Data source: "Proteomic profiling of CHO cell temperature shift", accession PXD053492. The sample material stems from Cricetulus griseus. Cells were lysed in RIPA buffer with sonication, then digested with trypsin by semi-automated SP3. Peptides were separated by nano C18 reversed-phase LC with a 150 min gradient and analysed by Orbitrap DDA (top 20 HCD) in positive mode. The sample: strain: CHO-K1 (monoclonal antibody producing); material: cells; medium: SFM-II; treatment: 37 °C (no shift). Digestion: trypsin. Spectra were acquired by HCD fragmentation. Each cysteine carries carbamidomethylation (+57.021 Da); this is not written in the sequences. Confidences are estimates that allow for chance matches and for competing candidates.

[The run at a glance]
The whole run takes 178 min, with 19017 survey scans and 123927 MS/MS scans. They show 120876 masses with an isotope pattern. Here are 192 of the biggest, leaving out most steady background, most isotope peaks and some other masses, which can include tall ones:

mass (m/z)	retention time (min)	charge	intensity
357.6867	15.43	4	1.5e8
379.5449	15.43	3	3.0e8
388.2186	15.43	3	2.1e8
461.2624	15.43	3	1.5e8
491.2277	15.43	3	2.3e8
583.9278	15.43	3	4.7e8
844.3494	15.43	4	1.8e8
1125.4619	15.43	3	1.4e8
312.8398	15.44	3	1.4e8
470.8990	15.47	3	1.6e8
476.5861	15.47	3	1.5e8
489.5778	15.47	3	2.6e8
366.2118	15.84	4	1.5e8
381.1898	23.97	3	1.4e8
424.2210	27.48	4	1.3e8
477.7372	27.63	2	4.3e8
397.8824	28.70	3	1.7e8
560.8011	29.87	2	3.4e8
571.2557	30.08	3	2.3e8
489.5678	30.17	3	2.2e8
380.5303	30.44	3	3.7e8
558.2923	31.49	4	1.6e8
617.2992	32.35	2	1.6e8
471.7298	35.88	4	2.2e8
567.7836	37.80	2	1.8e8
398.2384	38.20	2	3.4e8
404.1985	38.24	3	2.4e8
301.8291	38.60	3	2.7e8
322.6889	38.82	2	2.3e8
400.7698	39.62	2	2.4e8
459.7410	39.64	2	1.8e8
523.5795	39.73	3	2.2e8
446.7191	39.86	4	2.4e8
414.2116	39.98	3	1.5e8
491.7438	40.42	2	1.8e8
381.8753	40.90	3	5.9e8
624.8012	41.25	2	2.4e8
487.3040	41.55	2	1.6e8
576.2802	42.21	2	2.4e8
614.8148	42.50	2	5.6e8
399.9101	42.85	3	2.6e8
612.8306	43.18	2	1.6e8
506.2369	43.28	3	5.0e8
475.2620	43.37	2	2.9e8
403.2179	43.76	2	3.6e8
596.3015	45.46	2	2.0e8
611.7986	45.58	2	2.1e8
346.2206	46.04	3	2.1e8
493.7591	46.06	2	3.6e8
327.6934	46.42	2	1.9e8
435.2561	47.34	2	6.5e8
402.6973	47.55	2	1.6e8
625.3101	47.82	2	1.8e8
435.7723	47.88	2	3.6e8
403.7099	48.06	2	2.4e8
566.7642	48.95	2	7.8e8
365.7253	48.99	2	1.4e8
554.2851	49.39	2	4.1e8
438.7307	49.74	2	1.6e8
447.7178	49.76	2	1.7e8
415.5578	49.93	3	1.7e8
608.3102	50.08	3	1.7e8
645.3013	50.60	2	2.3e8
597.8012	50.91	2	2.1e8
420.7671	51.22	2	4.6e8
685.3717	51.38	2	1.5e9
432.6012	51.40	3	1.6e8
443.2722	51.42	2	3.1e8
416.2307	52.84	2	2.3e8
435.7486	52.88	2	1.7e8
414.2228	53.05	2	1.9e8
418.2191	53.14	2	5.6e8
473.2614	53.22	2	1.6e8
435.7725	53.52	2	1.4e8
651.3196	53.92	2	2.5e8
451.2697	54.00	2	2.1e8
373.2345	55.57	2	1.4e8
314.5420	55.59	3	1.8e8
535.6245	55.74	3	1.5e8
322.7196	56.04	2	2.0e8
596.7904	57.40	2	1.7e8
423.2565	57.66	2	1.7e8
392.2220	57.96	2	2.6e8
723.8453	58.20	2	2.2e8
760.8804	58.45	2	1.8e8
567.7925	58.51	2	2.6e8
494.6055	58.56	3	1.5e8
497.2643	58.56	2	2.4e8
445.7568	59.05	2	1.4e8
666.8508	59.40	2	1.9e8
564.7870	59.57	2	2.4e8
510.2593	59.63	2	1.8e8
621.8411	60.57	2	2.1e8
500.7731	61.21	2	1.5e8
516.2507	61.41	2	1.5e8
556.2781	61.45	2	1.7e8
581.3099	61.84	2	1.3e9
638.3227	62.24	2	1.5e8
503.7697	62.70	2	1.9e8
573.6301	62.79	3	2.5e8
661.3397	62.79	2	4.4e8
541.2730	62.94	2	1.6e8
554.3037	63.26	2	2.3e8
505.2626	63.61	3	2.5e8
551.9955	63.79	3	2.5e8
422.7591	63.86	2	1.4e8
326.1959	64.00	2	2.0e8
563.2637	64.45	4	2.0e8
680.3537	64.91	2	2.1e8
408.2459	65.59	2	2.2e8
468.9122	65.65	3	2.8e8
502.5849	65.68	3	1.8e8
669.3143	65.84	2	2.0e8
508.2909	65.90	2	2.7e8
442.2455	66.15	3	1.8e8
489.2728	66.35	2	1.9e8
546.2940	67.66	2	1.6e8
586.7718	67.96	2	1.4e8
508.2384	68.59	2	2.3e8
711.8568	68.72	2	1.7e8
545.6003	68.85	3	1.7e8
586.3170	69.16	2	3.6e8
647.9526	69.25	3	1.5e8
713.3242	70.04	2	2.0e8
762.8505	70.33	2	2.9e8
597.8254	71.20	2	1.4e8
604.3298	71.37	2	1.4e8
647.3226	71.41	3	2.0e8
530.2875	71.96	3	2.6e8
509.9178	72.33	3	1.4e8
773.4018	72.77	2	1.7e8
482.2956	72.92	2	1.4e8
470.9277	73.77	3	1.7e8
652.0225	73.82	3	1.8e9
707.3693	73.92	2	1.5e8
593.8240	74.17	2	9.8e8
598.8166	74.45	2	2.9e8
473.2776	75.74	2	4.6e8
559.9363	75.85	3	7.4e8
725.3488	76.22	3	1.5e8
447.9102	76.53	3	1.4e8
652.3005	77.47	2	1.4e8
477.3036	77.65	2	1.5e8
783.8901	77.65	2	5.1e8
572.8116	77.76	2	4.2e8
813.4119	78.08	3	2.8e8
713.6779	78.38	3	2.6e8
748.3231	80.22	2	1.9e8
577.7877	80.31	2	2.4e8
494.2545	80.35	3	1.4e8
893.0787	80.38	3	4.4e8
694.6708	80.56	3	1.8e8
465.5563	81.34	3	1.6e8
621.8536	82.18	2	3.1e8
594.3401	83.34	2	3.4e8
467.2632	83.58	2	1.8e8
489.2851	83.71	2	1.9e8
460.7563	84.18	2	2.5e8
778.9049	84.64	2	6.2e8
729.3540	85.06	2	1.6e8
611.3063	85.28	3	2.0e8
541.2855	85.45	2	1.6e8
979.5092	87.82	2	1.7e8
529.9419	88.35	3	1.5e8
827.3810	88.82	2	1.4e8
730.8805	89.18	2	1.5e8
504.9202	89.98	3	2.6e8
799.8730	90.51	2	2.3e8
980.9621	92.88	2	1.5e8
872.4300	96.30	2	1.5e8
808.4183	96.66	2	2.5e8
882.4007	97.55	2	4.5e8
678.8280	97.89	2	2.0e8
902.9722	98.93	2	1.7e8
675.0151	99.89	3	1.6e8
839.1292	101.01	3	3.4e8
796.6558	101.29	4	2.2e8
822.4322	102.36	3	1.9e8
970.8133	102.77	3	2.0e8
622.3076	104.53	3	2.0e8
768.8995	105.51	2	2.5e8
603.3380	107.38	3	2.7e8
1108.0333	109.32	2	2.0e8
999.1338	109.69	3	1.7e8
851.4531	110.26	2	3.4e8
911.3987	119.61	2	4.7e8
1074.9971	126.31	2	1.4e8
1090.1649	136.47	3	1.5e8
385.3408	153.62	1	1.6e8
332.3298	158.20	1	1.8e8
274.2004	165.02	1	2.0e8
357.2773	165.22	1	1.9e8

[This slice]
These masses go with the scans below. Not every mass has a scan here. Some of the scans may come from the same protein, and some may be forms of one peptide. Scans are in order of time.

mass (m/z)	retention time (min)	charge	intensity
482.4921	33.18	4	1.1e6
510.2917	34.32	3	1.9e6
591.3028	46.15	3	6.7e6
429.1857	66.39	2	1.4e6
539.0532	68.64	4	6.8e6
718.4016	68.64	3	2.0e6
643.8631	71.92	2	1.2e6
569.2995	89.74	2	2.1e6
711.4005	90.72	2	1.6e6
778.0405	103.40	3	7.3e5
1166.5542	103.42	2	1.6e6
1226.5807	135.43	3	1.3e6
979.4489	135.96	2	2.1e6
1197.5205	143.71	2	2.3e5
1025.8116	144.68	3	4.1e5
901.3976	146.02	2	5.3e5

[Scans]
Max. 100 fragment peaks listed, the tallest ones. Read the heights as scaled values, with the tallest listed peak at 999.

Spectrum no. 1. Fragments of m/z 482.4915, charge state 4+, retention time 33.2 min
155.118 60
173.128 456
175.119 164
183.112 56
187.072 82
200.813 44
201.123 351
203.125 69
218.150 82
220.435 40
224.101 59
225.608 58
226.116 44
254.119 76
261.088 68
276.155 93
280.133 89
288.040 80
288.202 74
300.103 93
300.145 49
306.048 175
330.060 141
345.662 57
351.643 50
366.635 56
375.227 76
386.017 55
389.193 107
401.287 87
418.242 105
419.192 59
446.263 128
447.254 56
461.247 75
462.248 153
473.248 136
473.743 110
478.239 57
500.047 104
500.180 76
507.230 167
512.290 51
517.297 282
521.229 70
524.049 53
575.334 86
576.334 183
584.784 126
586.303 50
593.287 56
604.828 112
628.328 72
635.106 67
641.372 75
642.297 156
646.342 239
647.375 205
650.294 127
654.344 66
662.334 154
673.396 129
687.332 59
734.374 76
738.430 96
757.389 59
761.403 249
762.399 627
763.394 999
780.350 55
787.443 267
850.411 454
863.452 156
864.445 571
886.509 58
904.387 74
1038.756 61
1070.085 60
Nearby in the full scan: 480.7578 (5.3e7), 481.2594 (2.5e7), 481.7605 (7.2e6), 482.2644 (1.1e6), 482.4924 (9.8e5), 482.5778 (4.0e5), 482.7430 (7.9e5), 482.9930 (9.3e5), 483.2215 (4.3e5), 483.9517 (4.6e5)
Leading candidate: PTHNGPDGGAHVNGSQIIR [near certain, 99%]
Explained peaks:
- y7, 787.443
- b5, 507.230
- y1, 175.119
- y13++, 662.334
- y6, 673.396
- y12++, 604.828
- y3, 401.287
- b5++, 254.119
- b10, 904.387
- y2, 288.202
- b11++, 521.229
- b4++, 225.608
- y8, 886.509
- precursor-NH3++++, 478.239
- y9++, 512.290
- b7-NH3++, 351.643

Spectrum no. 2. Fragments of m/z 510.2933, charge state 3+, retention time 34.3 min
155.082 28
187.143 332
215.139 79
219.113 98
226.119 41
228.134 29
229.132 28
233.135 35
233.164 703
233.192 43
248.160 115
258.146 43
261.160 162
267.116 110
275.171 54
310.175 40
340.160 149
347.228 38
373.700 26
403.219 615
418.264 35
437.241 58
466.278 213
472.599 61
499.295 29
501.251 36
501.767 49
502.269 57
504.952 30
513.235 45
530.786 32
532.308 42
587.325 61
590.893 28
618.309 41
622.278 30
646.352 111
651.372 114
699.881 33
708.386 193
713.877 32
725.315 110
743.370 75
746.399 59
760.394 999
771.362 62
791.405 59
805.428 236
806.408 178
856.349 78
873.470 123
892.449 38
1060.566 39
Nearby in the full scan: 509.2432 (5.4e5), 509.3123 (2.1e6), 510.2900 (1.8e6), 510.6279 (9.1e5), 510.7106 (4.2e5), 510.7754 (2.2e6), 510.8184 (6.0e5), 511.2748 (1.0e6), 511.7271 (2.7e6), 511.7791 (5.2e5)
Leading candidate: INKLNSIKDVEQK [very likely, 90%]
Explained peaks:
- y12++, 708.386
- y11++, 651.372
- y10++, 587.325
- y12+++, 472.599
- y6, 746.399
- y2, 275.171
- y2-NH3, 258.146
- y5, 618.309
- y9, 1060.566
- y12-NH3++, 699.881
- y9++, 530.786
- b2, 228.134
- y6++, 373.700

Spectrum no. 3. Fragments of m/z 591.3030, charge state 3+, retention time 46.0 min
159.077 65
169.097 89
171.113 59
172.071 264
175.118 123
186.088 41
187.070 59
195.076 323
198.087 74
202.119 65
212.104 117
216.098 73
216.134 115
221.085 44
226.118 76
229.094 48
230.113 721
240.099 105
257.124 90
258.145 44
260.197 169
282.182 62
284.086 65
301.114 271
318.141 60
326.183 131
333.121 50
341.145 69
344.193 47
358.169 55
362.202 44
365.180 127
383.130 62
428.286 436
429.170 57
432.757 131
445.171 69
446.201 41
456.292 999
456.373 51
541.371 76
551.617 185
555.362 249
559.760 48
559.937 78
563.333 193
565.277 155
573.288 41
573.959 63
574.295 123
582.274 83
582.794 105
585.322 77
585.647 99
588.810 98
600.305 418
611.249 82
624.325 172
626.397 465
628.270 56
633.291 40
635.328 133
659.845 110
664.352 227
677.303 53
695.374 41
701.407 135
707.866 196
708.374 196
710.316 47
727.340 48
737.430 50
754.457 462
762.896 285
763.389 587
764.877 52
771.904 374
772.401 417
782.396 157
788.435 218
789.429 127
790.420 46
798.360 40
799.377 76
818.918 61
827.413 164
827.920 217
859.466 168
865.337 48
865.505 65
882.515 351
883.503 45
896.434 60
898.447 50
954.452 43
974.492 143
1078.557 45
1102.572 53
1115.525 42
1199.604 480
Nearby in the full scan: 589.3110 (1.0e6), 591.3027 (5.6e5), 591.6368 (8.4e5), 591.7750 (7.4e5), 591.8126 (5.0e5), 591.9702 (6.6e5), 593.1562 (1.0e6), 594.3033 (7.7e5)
Leading candidate: TQQSKPQDASCLPALK [near certain, 99%]
Explained peaks:
- b2, 230.113
- y14-NH3++, 763.389
- y11, 1199.604
- y4, 428.286
- y11++, 600.305
- y14++ 13C, 772.401
- y14++, 771.904
- y14-H2O++, 762.896
- y12++, 664.352
- y7, 788.435
- y15-NH3++ 13C, 827.920
- y13++ 13C, 708.374
- y13++, 707.866
- y2, 260.197
- y8, 859.466
- y15-NH3++, 827.413
- y9, 974.492
- y6, 701.407
- QSK-H2O internal, 326.183
- b2-H2O, 212.104
- y5, 541.371
- b3-NH3, 341.145
- a2, 202.119
- LPA internal, 282.182
- b3, 358.169
- y10, 1102.572
- QSK internal, 344.193
- b5, 573.288

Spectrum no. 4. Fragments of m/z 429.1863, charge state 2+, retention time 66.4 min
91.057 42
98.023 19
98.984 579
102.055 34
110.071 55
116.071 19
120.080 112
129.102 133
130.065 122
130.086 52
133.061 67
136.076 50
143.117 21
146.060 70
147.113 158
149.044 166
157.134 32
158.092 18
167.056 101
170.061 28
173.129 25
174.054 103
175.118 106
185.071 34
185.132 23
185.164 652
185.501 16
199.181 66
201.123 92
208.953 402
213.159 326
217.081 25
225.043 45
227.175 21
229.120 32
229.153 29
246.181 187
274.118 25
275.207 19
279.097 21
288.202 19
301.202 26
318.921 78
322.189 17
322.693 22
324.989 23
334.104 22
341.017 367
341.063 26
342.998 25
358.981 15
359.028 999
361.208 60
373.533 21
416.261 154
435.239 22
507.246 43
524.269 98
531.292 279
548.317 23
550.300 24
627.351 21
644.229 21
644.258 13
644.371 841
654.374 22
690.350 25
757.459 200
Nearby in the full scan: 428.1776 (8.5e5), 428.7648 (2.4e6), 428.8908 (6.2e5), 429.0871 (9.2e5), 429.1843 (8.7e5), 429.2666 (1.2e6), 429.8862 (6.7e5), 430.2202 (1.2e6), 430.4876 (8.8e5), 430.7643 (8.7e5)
Leading candidate: unknown

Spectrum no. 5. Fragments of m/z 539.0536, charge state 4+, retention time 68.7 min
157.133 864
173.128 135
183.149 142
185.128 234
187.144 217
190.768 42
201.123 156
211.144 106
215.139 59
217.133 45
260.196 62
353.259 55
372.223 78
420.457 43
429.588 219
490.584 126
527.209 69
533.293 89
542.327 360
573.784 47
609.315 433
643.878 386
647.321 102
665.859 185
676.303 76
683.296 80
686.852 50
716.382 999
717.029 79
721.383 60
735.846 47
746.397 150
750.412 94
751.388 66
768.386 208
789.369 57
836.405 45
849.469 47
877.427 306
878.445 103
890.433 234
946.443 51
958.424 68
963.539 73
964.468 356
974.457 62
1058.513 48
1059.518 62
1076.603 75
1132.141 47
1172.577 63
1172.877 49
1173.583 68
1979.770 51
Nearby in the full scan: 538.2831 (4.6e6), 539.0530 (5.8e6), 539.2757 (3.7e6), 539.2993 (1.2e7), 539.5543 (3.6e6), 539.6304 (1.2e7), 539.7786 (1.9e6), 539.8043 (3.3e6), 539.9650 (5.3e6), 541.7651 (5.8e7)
Leading candidate: LKPDEGGAVPILNVSYKPQK [very likely, 90%]
Explained peaks:
- y11++, 643.878
- y11+++, 429.588
- b8, 768.386
- y6, 750.412
- y3, 372.223
- y9, 1076.603
- y8, 963.539
- y7, 849.469

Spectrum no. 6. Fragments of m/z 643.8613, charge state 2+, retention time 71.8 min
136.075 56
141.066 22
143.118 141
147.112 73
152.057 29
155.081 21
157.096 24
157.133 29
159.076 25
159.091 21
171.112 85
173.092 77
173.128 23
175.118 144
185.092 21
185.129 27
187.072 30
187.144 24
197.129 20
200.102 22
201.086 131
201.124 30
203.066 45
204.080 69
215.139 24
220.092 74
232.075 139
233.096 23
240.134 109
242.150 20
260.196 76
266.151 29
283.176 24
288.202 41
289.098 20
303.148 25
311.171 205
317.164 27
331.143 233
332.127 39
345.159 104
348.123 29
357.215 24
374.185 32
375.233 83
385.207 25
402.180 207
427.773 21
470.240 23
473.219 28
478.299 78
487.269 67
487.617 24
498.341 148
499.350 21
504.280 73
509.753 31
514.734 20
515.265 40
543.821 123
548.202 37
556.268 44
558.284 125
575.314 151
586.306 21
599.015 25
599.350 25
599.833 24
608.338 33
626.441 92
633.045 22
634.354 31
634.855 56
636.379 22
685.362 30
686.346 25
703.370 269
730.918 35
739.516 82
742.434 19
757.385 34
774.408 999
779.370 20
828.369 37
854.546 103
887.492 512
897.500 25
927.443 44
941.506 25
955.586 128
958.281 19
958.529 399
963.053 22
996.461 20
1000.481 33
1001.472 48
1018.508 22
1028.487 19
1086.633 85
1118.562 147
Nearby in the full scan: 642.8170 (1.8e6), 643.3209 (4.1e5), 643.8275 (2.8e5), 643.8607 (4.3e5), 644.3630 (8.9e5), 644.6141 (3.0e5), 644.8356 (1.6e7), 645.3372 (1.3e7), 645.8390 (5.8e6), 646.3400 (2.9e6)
Leading candidate: AEMTDIKPILR [near certain, 99%]
Explained peaks:
- y4, 498.341
- y1, 175.118
- b2, 201.086
- y8, 955.586
- y9++, 543.821
- y7, 854.546
- y5, 626.441
- y9, 1086.633
- y6, 739.516
- y8++, 478.299
- a2, 173.092
- precursor-H2O++, 634.855
- y2, 288.202
- b3, 332.127
- b5, 548.202
- y10++, 608.338
- y10-NH3++, 599.833
- y7++, 427.773

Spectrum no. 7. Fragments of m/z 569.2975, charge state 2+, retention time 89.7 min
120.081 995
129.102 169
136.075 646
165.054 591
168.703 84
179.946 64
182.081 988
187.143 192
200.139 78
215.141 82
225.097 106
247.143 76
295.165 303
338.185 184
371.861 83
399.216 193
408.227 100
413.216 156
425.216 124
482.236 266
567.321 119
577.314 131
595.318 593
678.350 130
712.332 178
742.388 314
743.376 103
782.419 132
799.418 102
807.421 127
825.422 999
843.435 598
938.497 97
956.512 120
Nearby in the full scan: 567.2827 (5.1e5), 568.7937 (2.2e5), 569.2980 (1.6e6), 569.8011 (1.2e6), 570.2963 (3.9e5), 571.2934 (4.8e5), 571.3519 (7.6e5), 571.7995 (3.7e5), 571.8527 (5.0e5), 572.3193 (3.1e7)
Leading candidate: LSHSGIFTLY [near certain, 99%]
Explained peaks:
- b8-H2O, 825.422
- Imm-F, 120.081
- y1, 182.081
- Imm-Y, 136.075
- b8, 843.435
- b6, 595.318
- b7, 742.388
- y2, 295.165
- b5, 482.236
- TL-CO internal, 187.143
- b3, 338.185
- b8-H2O++, 413.216
- b6-H2O, 577.314
- b4, 425.216
- b9, 956.512
- a6, 567.321
- SH internal, 225.097
- TL internal, 215.141

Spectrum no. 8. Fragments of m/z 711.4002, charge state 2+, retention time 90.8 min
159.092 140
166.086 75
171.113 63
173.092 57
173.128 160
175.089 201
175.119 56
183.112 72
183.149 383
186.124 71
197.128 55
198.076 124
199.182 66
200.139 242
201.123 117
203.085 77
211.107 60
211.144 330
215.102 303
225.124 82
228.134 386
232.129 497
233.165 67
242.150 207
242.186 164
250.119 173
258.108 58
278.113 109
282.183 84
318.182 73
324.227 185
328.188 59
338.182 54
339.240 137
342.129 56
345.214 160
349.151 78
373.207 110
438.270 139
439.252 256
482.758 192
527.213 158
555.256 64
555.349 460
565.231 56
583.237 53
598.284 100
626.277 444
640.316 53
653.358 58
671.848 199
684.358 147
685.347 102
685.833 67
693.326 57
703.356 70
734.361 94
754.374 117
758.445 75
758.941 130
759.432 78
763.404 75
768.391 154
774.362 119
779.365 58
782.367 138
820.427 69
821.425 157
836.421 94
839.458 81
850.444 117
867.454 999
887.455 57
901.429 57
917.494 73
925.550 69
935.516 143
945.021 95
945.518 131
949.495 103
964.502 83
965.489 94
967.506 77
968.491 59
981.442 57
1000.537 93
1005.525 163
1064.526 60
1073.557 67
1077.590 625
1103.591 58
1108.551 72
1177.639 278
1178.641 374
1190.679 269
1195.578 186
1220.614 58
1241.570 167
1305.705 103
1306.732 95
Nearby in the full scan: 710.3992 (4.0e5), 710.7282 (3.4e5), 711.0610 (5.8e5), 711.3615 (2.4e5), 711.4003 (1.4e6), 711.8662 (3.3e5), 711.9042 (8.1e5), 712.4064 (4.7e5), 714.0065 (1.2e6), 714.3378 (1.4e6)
Leading candidate: LKPDEGGAVPILNV [near certain, 99%]
Explained peaks:
- b9, 867.454
- b11, 1077.590
- y2, 232.129
- y5, 555.349
- GAV internal, 228.134
- y2-NH3, 215.102
- b12, 1190.679
- b10++, 482.758
- PIL internal, 324.227
- b2, 242.186
- y3, 345.214
- b8, 768.391
- PILN internal, 438.270
- b3, 339.240
- b10, 964.502
- a9, 839.458
- y3-NH3, 328.188
- PDE internal, 342.129

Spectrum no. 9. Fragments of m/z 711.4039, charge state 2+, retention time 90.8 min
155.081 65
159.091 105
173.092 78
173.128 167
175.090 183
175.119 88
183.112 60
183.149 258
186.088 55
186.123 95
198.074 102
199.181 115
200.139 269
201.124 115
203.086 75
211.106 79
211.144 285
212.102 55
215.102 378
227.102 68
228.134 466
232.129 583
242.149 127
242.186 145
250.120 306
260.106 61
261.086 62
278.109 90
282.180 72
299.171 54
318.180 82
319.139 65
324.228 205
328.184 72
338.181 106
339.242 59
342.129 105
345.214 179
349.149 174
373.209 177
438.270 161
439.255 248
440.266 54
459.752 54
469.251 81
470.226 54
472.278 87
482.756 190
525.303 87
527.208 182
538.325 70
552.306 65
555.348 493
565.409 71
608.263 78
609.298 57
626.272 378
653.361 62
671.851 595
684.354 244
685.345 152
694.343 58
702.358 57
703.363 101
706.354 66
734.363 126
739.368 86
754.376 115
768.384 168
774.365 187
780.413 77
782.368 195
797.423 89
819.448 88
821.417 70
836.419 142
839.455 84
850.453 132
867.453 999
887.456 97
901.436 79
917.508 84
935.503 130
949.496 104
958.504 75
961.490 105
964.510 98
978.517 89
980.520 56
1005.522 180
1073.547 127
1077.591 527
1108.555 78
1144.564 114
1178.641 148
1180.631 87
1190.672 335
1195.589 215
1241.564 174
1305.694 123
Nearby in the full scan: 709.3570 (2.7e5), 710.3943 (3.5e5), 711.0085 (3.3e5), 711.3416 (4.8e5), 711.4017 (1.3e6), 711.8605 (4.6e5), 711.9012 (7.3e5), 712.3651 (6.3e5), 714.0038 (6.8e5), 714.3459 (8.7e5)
Same precursor as scan 8 and at about the same time. Recurring here: scan 8's b9, b10, b10++, b11, b12, y2, y3 and y5.
Leading candidate: LKPDEGGAVPILNV [near certain, 99%]
Explained peaks:
- b9, 867.453
- y2, 232.129
- b11, 1077.591
- y5, 555.348
- GAV internal, 228.134
- y2-NH3, 215.102
- b12, 1190.672
- PIL internal, 324.228
- b10++, 482.756
- PDEGGA internal, 527.208
- y3, 345.214
- b8, 768.384
- PILN internal, 438.270
- b2, 242.186
- PDE internal, 342.129
- b10, 964.510
- y12, 1180.631
- a9, 839.455
- y3-NH3, 328.184
- y5-NH3, 538.325
- b3, 339.242
- GGA internal, 186.088
- KPDE internal, 470.226

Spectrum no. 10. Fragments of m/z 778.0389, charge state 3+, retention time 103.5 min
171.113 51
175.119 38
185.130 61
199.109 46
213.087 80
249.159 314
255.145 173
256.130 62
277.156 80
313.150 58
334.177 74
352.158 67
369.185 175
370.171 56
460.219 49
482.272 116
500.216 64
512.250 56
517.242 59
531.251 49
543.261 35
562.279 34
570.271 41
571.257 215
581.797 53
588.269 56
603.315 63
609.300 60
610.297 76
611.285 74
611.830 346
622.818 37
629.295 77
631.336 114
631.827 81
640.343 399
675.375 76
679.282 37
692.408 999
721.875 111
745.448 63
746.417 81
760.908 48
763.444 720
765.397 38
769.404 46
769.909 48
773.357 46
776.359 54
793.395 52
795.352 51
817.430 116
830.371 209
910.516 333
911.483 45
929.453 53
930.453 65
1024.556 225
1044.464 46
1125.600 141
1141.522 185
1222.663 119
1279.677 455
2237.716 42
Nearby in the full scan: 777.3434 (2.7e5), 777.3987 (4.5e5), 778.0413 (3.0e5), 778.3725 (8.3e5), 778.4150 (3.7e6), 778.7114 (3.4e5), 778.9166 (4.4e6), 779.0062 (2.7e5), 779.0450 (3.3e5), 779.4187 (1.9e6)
Leading candidate: ALIESGLGTDFSPDVGYNGYTR [very likely, 90%]
Explained peaks:
- y10++, 571.257
- y7, 830.371
- y10, 1141.522
- y5, 610.297
- b2, 185.130
- y8, 929.453
- y6, 773.357
- y9, 1044.464
- y1, 175.119

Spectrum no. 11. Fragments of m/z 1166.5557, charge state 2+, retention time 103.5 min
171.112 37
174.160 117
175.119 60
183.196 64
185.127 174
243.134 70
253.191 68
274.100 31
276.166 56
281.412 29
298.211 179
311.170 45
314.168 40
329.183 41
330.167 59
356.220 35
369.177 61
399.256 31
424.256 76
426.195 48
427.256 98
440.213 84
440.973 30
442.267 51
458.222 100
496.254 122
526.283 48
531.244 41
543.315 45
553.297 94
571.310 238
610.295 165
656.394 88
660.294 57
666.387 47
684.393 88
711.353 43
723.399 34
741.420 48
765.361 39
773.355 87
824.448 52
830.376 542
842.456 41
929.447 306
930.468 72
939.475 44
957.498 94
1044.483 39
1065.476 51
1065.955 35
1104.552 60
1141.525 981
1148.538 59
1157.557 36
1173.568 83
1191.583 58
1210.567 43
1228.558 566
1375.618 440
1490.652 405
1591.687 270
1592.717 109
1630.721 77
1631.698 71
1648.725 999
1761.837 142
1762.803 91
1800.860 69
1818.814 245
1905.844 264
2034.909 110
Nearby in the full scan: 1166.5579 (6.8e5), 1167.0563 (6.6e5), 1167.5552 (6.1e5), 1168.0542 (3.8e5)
Same neutral mass as scan 10, at another charge and at about the same time. The peaks in common include that scan's b2, y1, y5, y6, y7, y8, y9 and y10.
Leading candidate: ALIESGLGTDFSPDVGYNGYTR [near certain, 99%]
Explained peaks:
- y15, 1648.725
- y10, 1141.525
- y11, 1228.558
- y7, 830.376
- y12, 1375.618
- y13, 1490.652
- y8, 929.447
- y14, 1591.687
- y18, 1905.844
- y17, 1818.814
- b6, 571.310
- b3, 298.211
- b2, 185.127
- y5, 610.295
- y16, 1761.837
- y4, 496.254
- y19, 2034.909
- b4, 427.256
- b10, 957.498
- b6-H2O, 553.297
- b7, 684.393
- a7, 656.394
- y6, 773.355
- b12-H2O, 1173.568
- y15-H2O, 1630.721
- y15-NH3, 1631.698
- IE internal, 243.134
- PDVG internal, 369.177
- y1, 175.119
- b11, 1104.552
- IES internal, 330.167
- b12, 1191.583
- y2, 276.166
- b9-H2O, 824.448
- y20-H2O++, 1065.476
- b8, 741.420
- b7-H2O, 666.387
- a6, 543.315
- b10-H2O, 939.475
- y11-H2O, 1210.567
- b9, 842.456
- GLGT internal, 329.183
- y9, 1044.483
- GL internal, 171.112
- precursor-H2O++, 1157.557
- LIE internal, 356.220
- b8-H2O, 723.399
- ESG internal, 274.100

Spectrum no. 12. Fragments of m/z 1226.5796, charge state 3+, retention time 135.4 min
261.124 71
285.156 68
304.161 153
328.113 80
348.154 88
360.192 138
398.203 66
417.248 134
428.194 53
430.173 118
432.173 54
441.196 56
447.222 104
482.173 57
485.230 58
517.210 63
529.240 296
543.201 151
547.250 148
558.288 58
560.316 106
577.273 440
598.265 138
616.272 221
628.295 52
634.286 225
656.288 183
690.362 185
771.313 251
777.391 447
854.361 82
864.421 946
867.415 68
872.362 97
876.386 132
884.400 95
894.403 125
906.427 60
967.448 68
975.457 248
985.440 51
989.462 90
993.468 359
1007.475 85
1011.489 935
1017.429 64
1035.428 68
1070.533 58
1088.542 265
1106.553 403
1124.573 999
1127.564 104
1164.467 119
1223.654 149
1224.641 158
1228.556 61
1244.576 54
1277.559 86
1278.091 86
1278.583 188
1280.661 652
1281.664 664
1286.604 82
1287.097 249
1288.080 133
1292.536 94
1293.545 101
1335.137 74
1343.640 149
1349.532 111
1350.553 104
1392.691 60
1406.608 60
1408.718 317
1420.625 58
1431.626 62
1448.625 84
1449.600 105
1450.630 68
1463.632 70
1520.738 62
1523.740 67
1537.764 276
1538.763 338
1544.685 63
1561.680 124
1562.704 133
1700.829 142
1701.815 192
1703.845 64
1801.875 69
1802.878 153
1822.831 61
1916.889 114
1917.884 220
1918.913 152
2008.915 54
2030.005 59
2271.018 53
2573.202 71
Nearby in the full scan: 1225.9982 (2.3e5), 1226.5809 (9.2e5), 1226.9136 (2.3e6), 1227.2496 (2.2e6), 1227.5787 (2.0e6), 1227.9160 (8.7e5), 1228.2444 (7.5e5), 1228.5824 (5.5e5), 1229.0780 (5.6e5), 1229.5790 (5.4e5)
Leading candidate: TGGMTVSPYVLPDDSQLDTYEQGVLFSSLCLER [near certain, 99%]
Explained peaks:
- y9, 1124.573
- y7, 864.421
- y8, 1011.489
- y11 13C, 1281.664
- y11, 1280.661
- y6, 777.391
- y4, 577.273
- b11, 1106.553
- b10, 993.468
- y13 13C, 1538.763
- y12, 1408.718
- b6-H2O, 529.240
- y13, 1537.764
- b11-H2O, 1088.542
- b10-H2O, 975.457
- b7, 634.286
- b7-H2O, 616.272
- y16 13C, 1917.884
- y22-NH3++ 13C, 1278.583
- y5, 690.362
- PDDSQL internal, 656.288
- y2, 304.161
- PDDSQ internal, 543.201
- y10, 1223.654
- b6, 547.250
- y14, 1700.829
- PYV internal, 360.192
- y3, 417.248
- b9-H2O, 876.386
- b9, 894.403
- b5-H2O, 430.173
- y16, 1916.889
- VSPY internal, 447.222
- SPY internal, 348.154
- y22-NH3++, 1278.091
- y22++, 1286.604
- PDD internal, 328.113
- PY internal, 261.124
- y15, 1801.875
- QGV internal, 285.156
- y13-NH3, 1520.738
- y24++, 1392.691
- y17, 2030.005
- y18-H2O++, 1070.533
- LPDD internal, 441.196

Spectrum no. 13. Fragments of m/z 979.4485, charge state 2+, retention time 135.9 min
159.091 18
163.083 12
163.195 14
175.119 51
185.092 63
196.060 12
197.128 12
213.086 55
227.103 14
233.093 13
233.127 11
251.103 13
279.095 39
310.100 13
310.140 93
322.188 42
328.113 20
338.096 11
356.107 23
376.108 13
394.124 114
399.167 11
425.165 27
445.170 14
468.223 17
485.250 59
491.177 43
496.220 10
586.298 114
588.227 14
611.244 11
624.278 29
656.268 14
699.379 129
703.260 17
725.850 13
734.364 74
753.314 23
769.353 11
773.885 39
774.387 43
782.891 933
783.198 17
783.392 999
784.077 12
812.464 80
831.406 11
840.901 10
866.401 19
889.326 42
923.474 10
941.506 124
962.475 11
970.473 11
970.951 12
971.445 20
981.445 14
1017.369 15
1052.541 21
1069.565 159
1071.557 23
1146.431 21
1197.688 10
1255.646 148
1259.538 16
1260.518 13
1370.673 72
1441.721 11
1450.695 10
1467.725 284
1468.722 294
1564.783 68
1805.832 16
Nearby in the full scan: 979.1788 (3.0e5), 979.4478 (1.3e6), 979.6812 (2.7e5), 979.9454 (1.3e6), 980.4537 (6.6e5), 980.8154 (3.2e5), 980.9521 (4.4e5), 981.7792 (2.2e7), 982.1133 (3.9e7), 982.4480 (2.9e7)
Leading candidate: YDDPPDWQEILTYFR [near certain, 99%]
Explained peaks:
- y12++ 13C, 783.392
- y12++, 782.891
- y11 13C, 1468.722
- y11, 1467.725
- y8, 1069.565
- y9, 1255.646
- y5, 699.379
- y7, 941.506
- b3, 394.124
- y4, 586.298
- DPP internal, 310.140
- y6, 812.464
- y11++, 734.364
- y10, 1370.673
- y12, 1564.783
- DP-CO internal, 185.092
- y3, 485.250
- DP internal, 213.086
- y1, 175.119
- b4, 491.177
- y12-NH3++, 774.387
- y2, 322.188
- b7, 889.326
- b2, 279.095
- y12-H2O++, 773.885
- PPDWQ internal, 624.278
- DDPP internal, 425.165
- PPDWQE internal, 753.314
- b9, 1146.431
- y8-NH3, 1052.541
- DDP internal, 328.113
- Imm-W, 159.091
- b6, 703.260
- y3-NH3, 468.223
- b5, 588.227
- PDWQE internal, 656.268
- a2, 251.103
- y11-NH3++, 725.850
- PDW internal, 399.167
- PDWQEI internal, 769.353
- y13-H2O++, 831.406
- PPDW internal, 496.220
- y11-NH3, 1450.695

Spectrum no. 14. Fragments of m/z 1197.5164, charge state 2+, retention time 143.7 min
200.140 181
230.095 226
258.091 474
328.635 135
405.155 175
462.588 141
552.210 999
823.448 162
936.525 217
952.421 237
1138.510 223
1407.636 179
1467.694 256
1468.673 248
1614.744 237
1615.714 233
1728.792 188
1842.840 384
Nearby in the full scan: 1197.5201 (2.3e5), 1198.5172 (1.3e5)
Leading candidate: NLPDMMHLWSEIFNNPCFE [very likely, 90%]
Explained peaks:
- y4, 552.210
- PC internal, 258.091
- b15, 1842.840
- b12, 1467.694
- b13, 1614.744
- b8, 952.421
- PC-CO internal, 230.095
- b9, 1138.510
- b14, 1728.792
- a2, 200.140

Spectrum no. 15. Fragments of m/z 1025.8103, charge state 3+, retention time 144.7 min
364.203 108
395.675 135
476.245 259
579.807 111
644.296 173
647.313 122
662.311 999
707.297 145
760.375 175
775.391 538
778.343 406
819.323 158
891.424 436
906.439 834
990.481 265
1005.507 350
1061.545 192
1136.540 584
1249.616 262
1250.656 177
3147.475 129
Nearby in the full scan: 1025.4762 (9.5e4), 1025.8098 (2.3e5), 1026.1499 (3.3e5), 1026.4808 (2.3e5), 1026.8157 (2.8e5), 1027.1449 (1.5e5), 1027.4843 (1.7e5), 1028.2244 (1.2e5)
Leading candidate: MGEFELAIVAGEFTDSEIMVMLGENGTGK [very likely, 90%]
Explained peaks:
- y7, 662.311
- y9, 906.439
- y11, 1136.540
- y8, 775.391
- b8, 891.424
- b7, 778.343
- y10, 1005.507
- b9, 990.481
- y12, 1249.616
- y5, 476.245
- b10, 1061.545
- y7-H2O, 644.296
- b6, 707.297

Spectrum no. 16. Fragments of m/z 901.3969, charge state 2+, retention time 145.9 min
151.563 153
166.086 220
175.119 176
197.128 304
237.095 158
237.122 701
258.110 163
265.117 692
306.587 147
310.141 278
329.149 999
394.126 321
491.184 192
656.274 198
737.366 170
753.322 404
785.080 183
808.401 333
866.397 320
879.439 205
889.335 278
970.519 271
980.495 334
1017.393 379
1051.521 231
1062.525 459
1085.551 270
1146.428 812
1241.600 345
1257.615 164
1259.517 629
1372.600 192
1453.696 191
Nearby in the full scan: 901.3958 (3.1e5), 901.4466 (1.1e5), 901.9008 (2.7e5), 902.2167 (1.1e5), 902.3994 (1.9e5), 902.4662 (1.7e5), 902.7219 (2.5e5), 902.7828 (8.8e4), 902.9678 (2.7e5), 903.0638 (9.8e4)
Against scan 13, the neutral mass is about 156.10 Da lighter. Shared peaks include that scan's b3, b7 and b9. Moved by the same mass: scan 13's y2 to 166.086 (y1 here), y3 to 329.149 (y2 here).
Leading candidate: YDDPPDWQEILTYF [near certain, 99%]
Explained peaks:
- y2, 329.149
- b9, 1146.428
- b10, 1259.517
- PPDWQE internal, 753.322
- b8, 1017.393
- b3, 394.126
- b7, 889.335
- DPP internal, 310.141
- y1, 166.086
- b11, 1372.600

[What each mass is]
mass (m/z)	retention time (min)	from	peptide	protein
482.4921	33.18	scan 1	PTHNGPDGGAHVNGSQIIR	Pitrm1
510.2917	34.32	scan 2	INKLNSIKDVEQK	ATP-binding cassette sub-family E member 1 (A0A061I9K1)
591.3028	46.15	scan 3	TQQSKPQDASCLPALK	Pitrm1
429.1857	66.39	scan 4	unassigned	-
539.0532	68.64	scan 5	LKPDEGGAVPILNVSYKPQK	ATP-binding cassette sub-family E member 1 (A0A061I9K1)
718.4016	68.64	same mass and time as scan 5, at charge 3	LKPDEGGAVPILNVSYKPQK	ATP-binding cassette sub-family E member 1 (A0A061I9K1)
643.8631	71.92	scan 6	AEMTDIKPILR	Pitrm1
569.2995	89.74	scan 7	LSHSGIFTLY	Pitrm1
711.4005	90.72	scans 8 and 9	LKPDEGGAVPILNV	ATP-binding cassette sub-family E member 1 (A0A061I9K1)
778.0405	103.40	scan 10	ALIESGLGTDFSPDVGYNGYTR	Pitrm1
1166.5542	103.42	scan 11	ALIESGLGTDFSPDVGYNGYTR	Pitrm1
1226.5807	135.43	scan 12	TGGMTVSPYVLPDDSQLDTYEQGVLFSSLCLER	Pitrm1
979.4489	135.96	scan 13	YDDPPDWQEILTYFR	ATP-binding cassette sub-family E member 1 (A0A061I9K1)
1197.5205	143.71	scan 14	NLPDMMHLWSEIFNNPCFE	Pitrm1
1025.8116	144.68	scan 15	MGEFELAIVAGEFTDSEIMVMLGENGTGK	ATP-binding cassette sub-family E member 1 (A0A061I9K1)
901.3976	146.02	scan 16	YDDPPDWQEILTYF	ATP-binding cassette sub-family E member 1 (A0A061I9K1)

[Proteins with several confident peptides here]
- Scans 1, 3, 6, 7, 10, 11, 12 and 14: 7 peptides of Presequence protease, mitochondrial (Pitrm1, G3GR85). These scans cover residues 364-385, 546-561, 643-694, 753-763, 821-839 and 911-920 of its 1036 residues.
- Scans 2, 5, 8, 9, 13, 15 and 16: 6 peptides of ATP-binding cassette sub-family E member 1 (H671_3g9711, A0A061I9K1). These scans cover residues 189-203, 412-440, 451-470 and 632-644 of its 654 residues.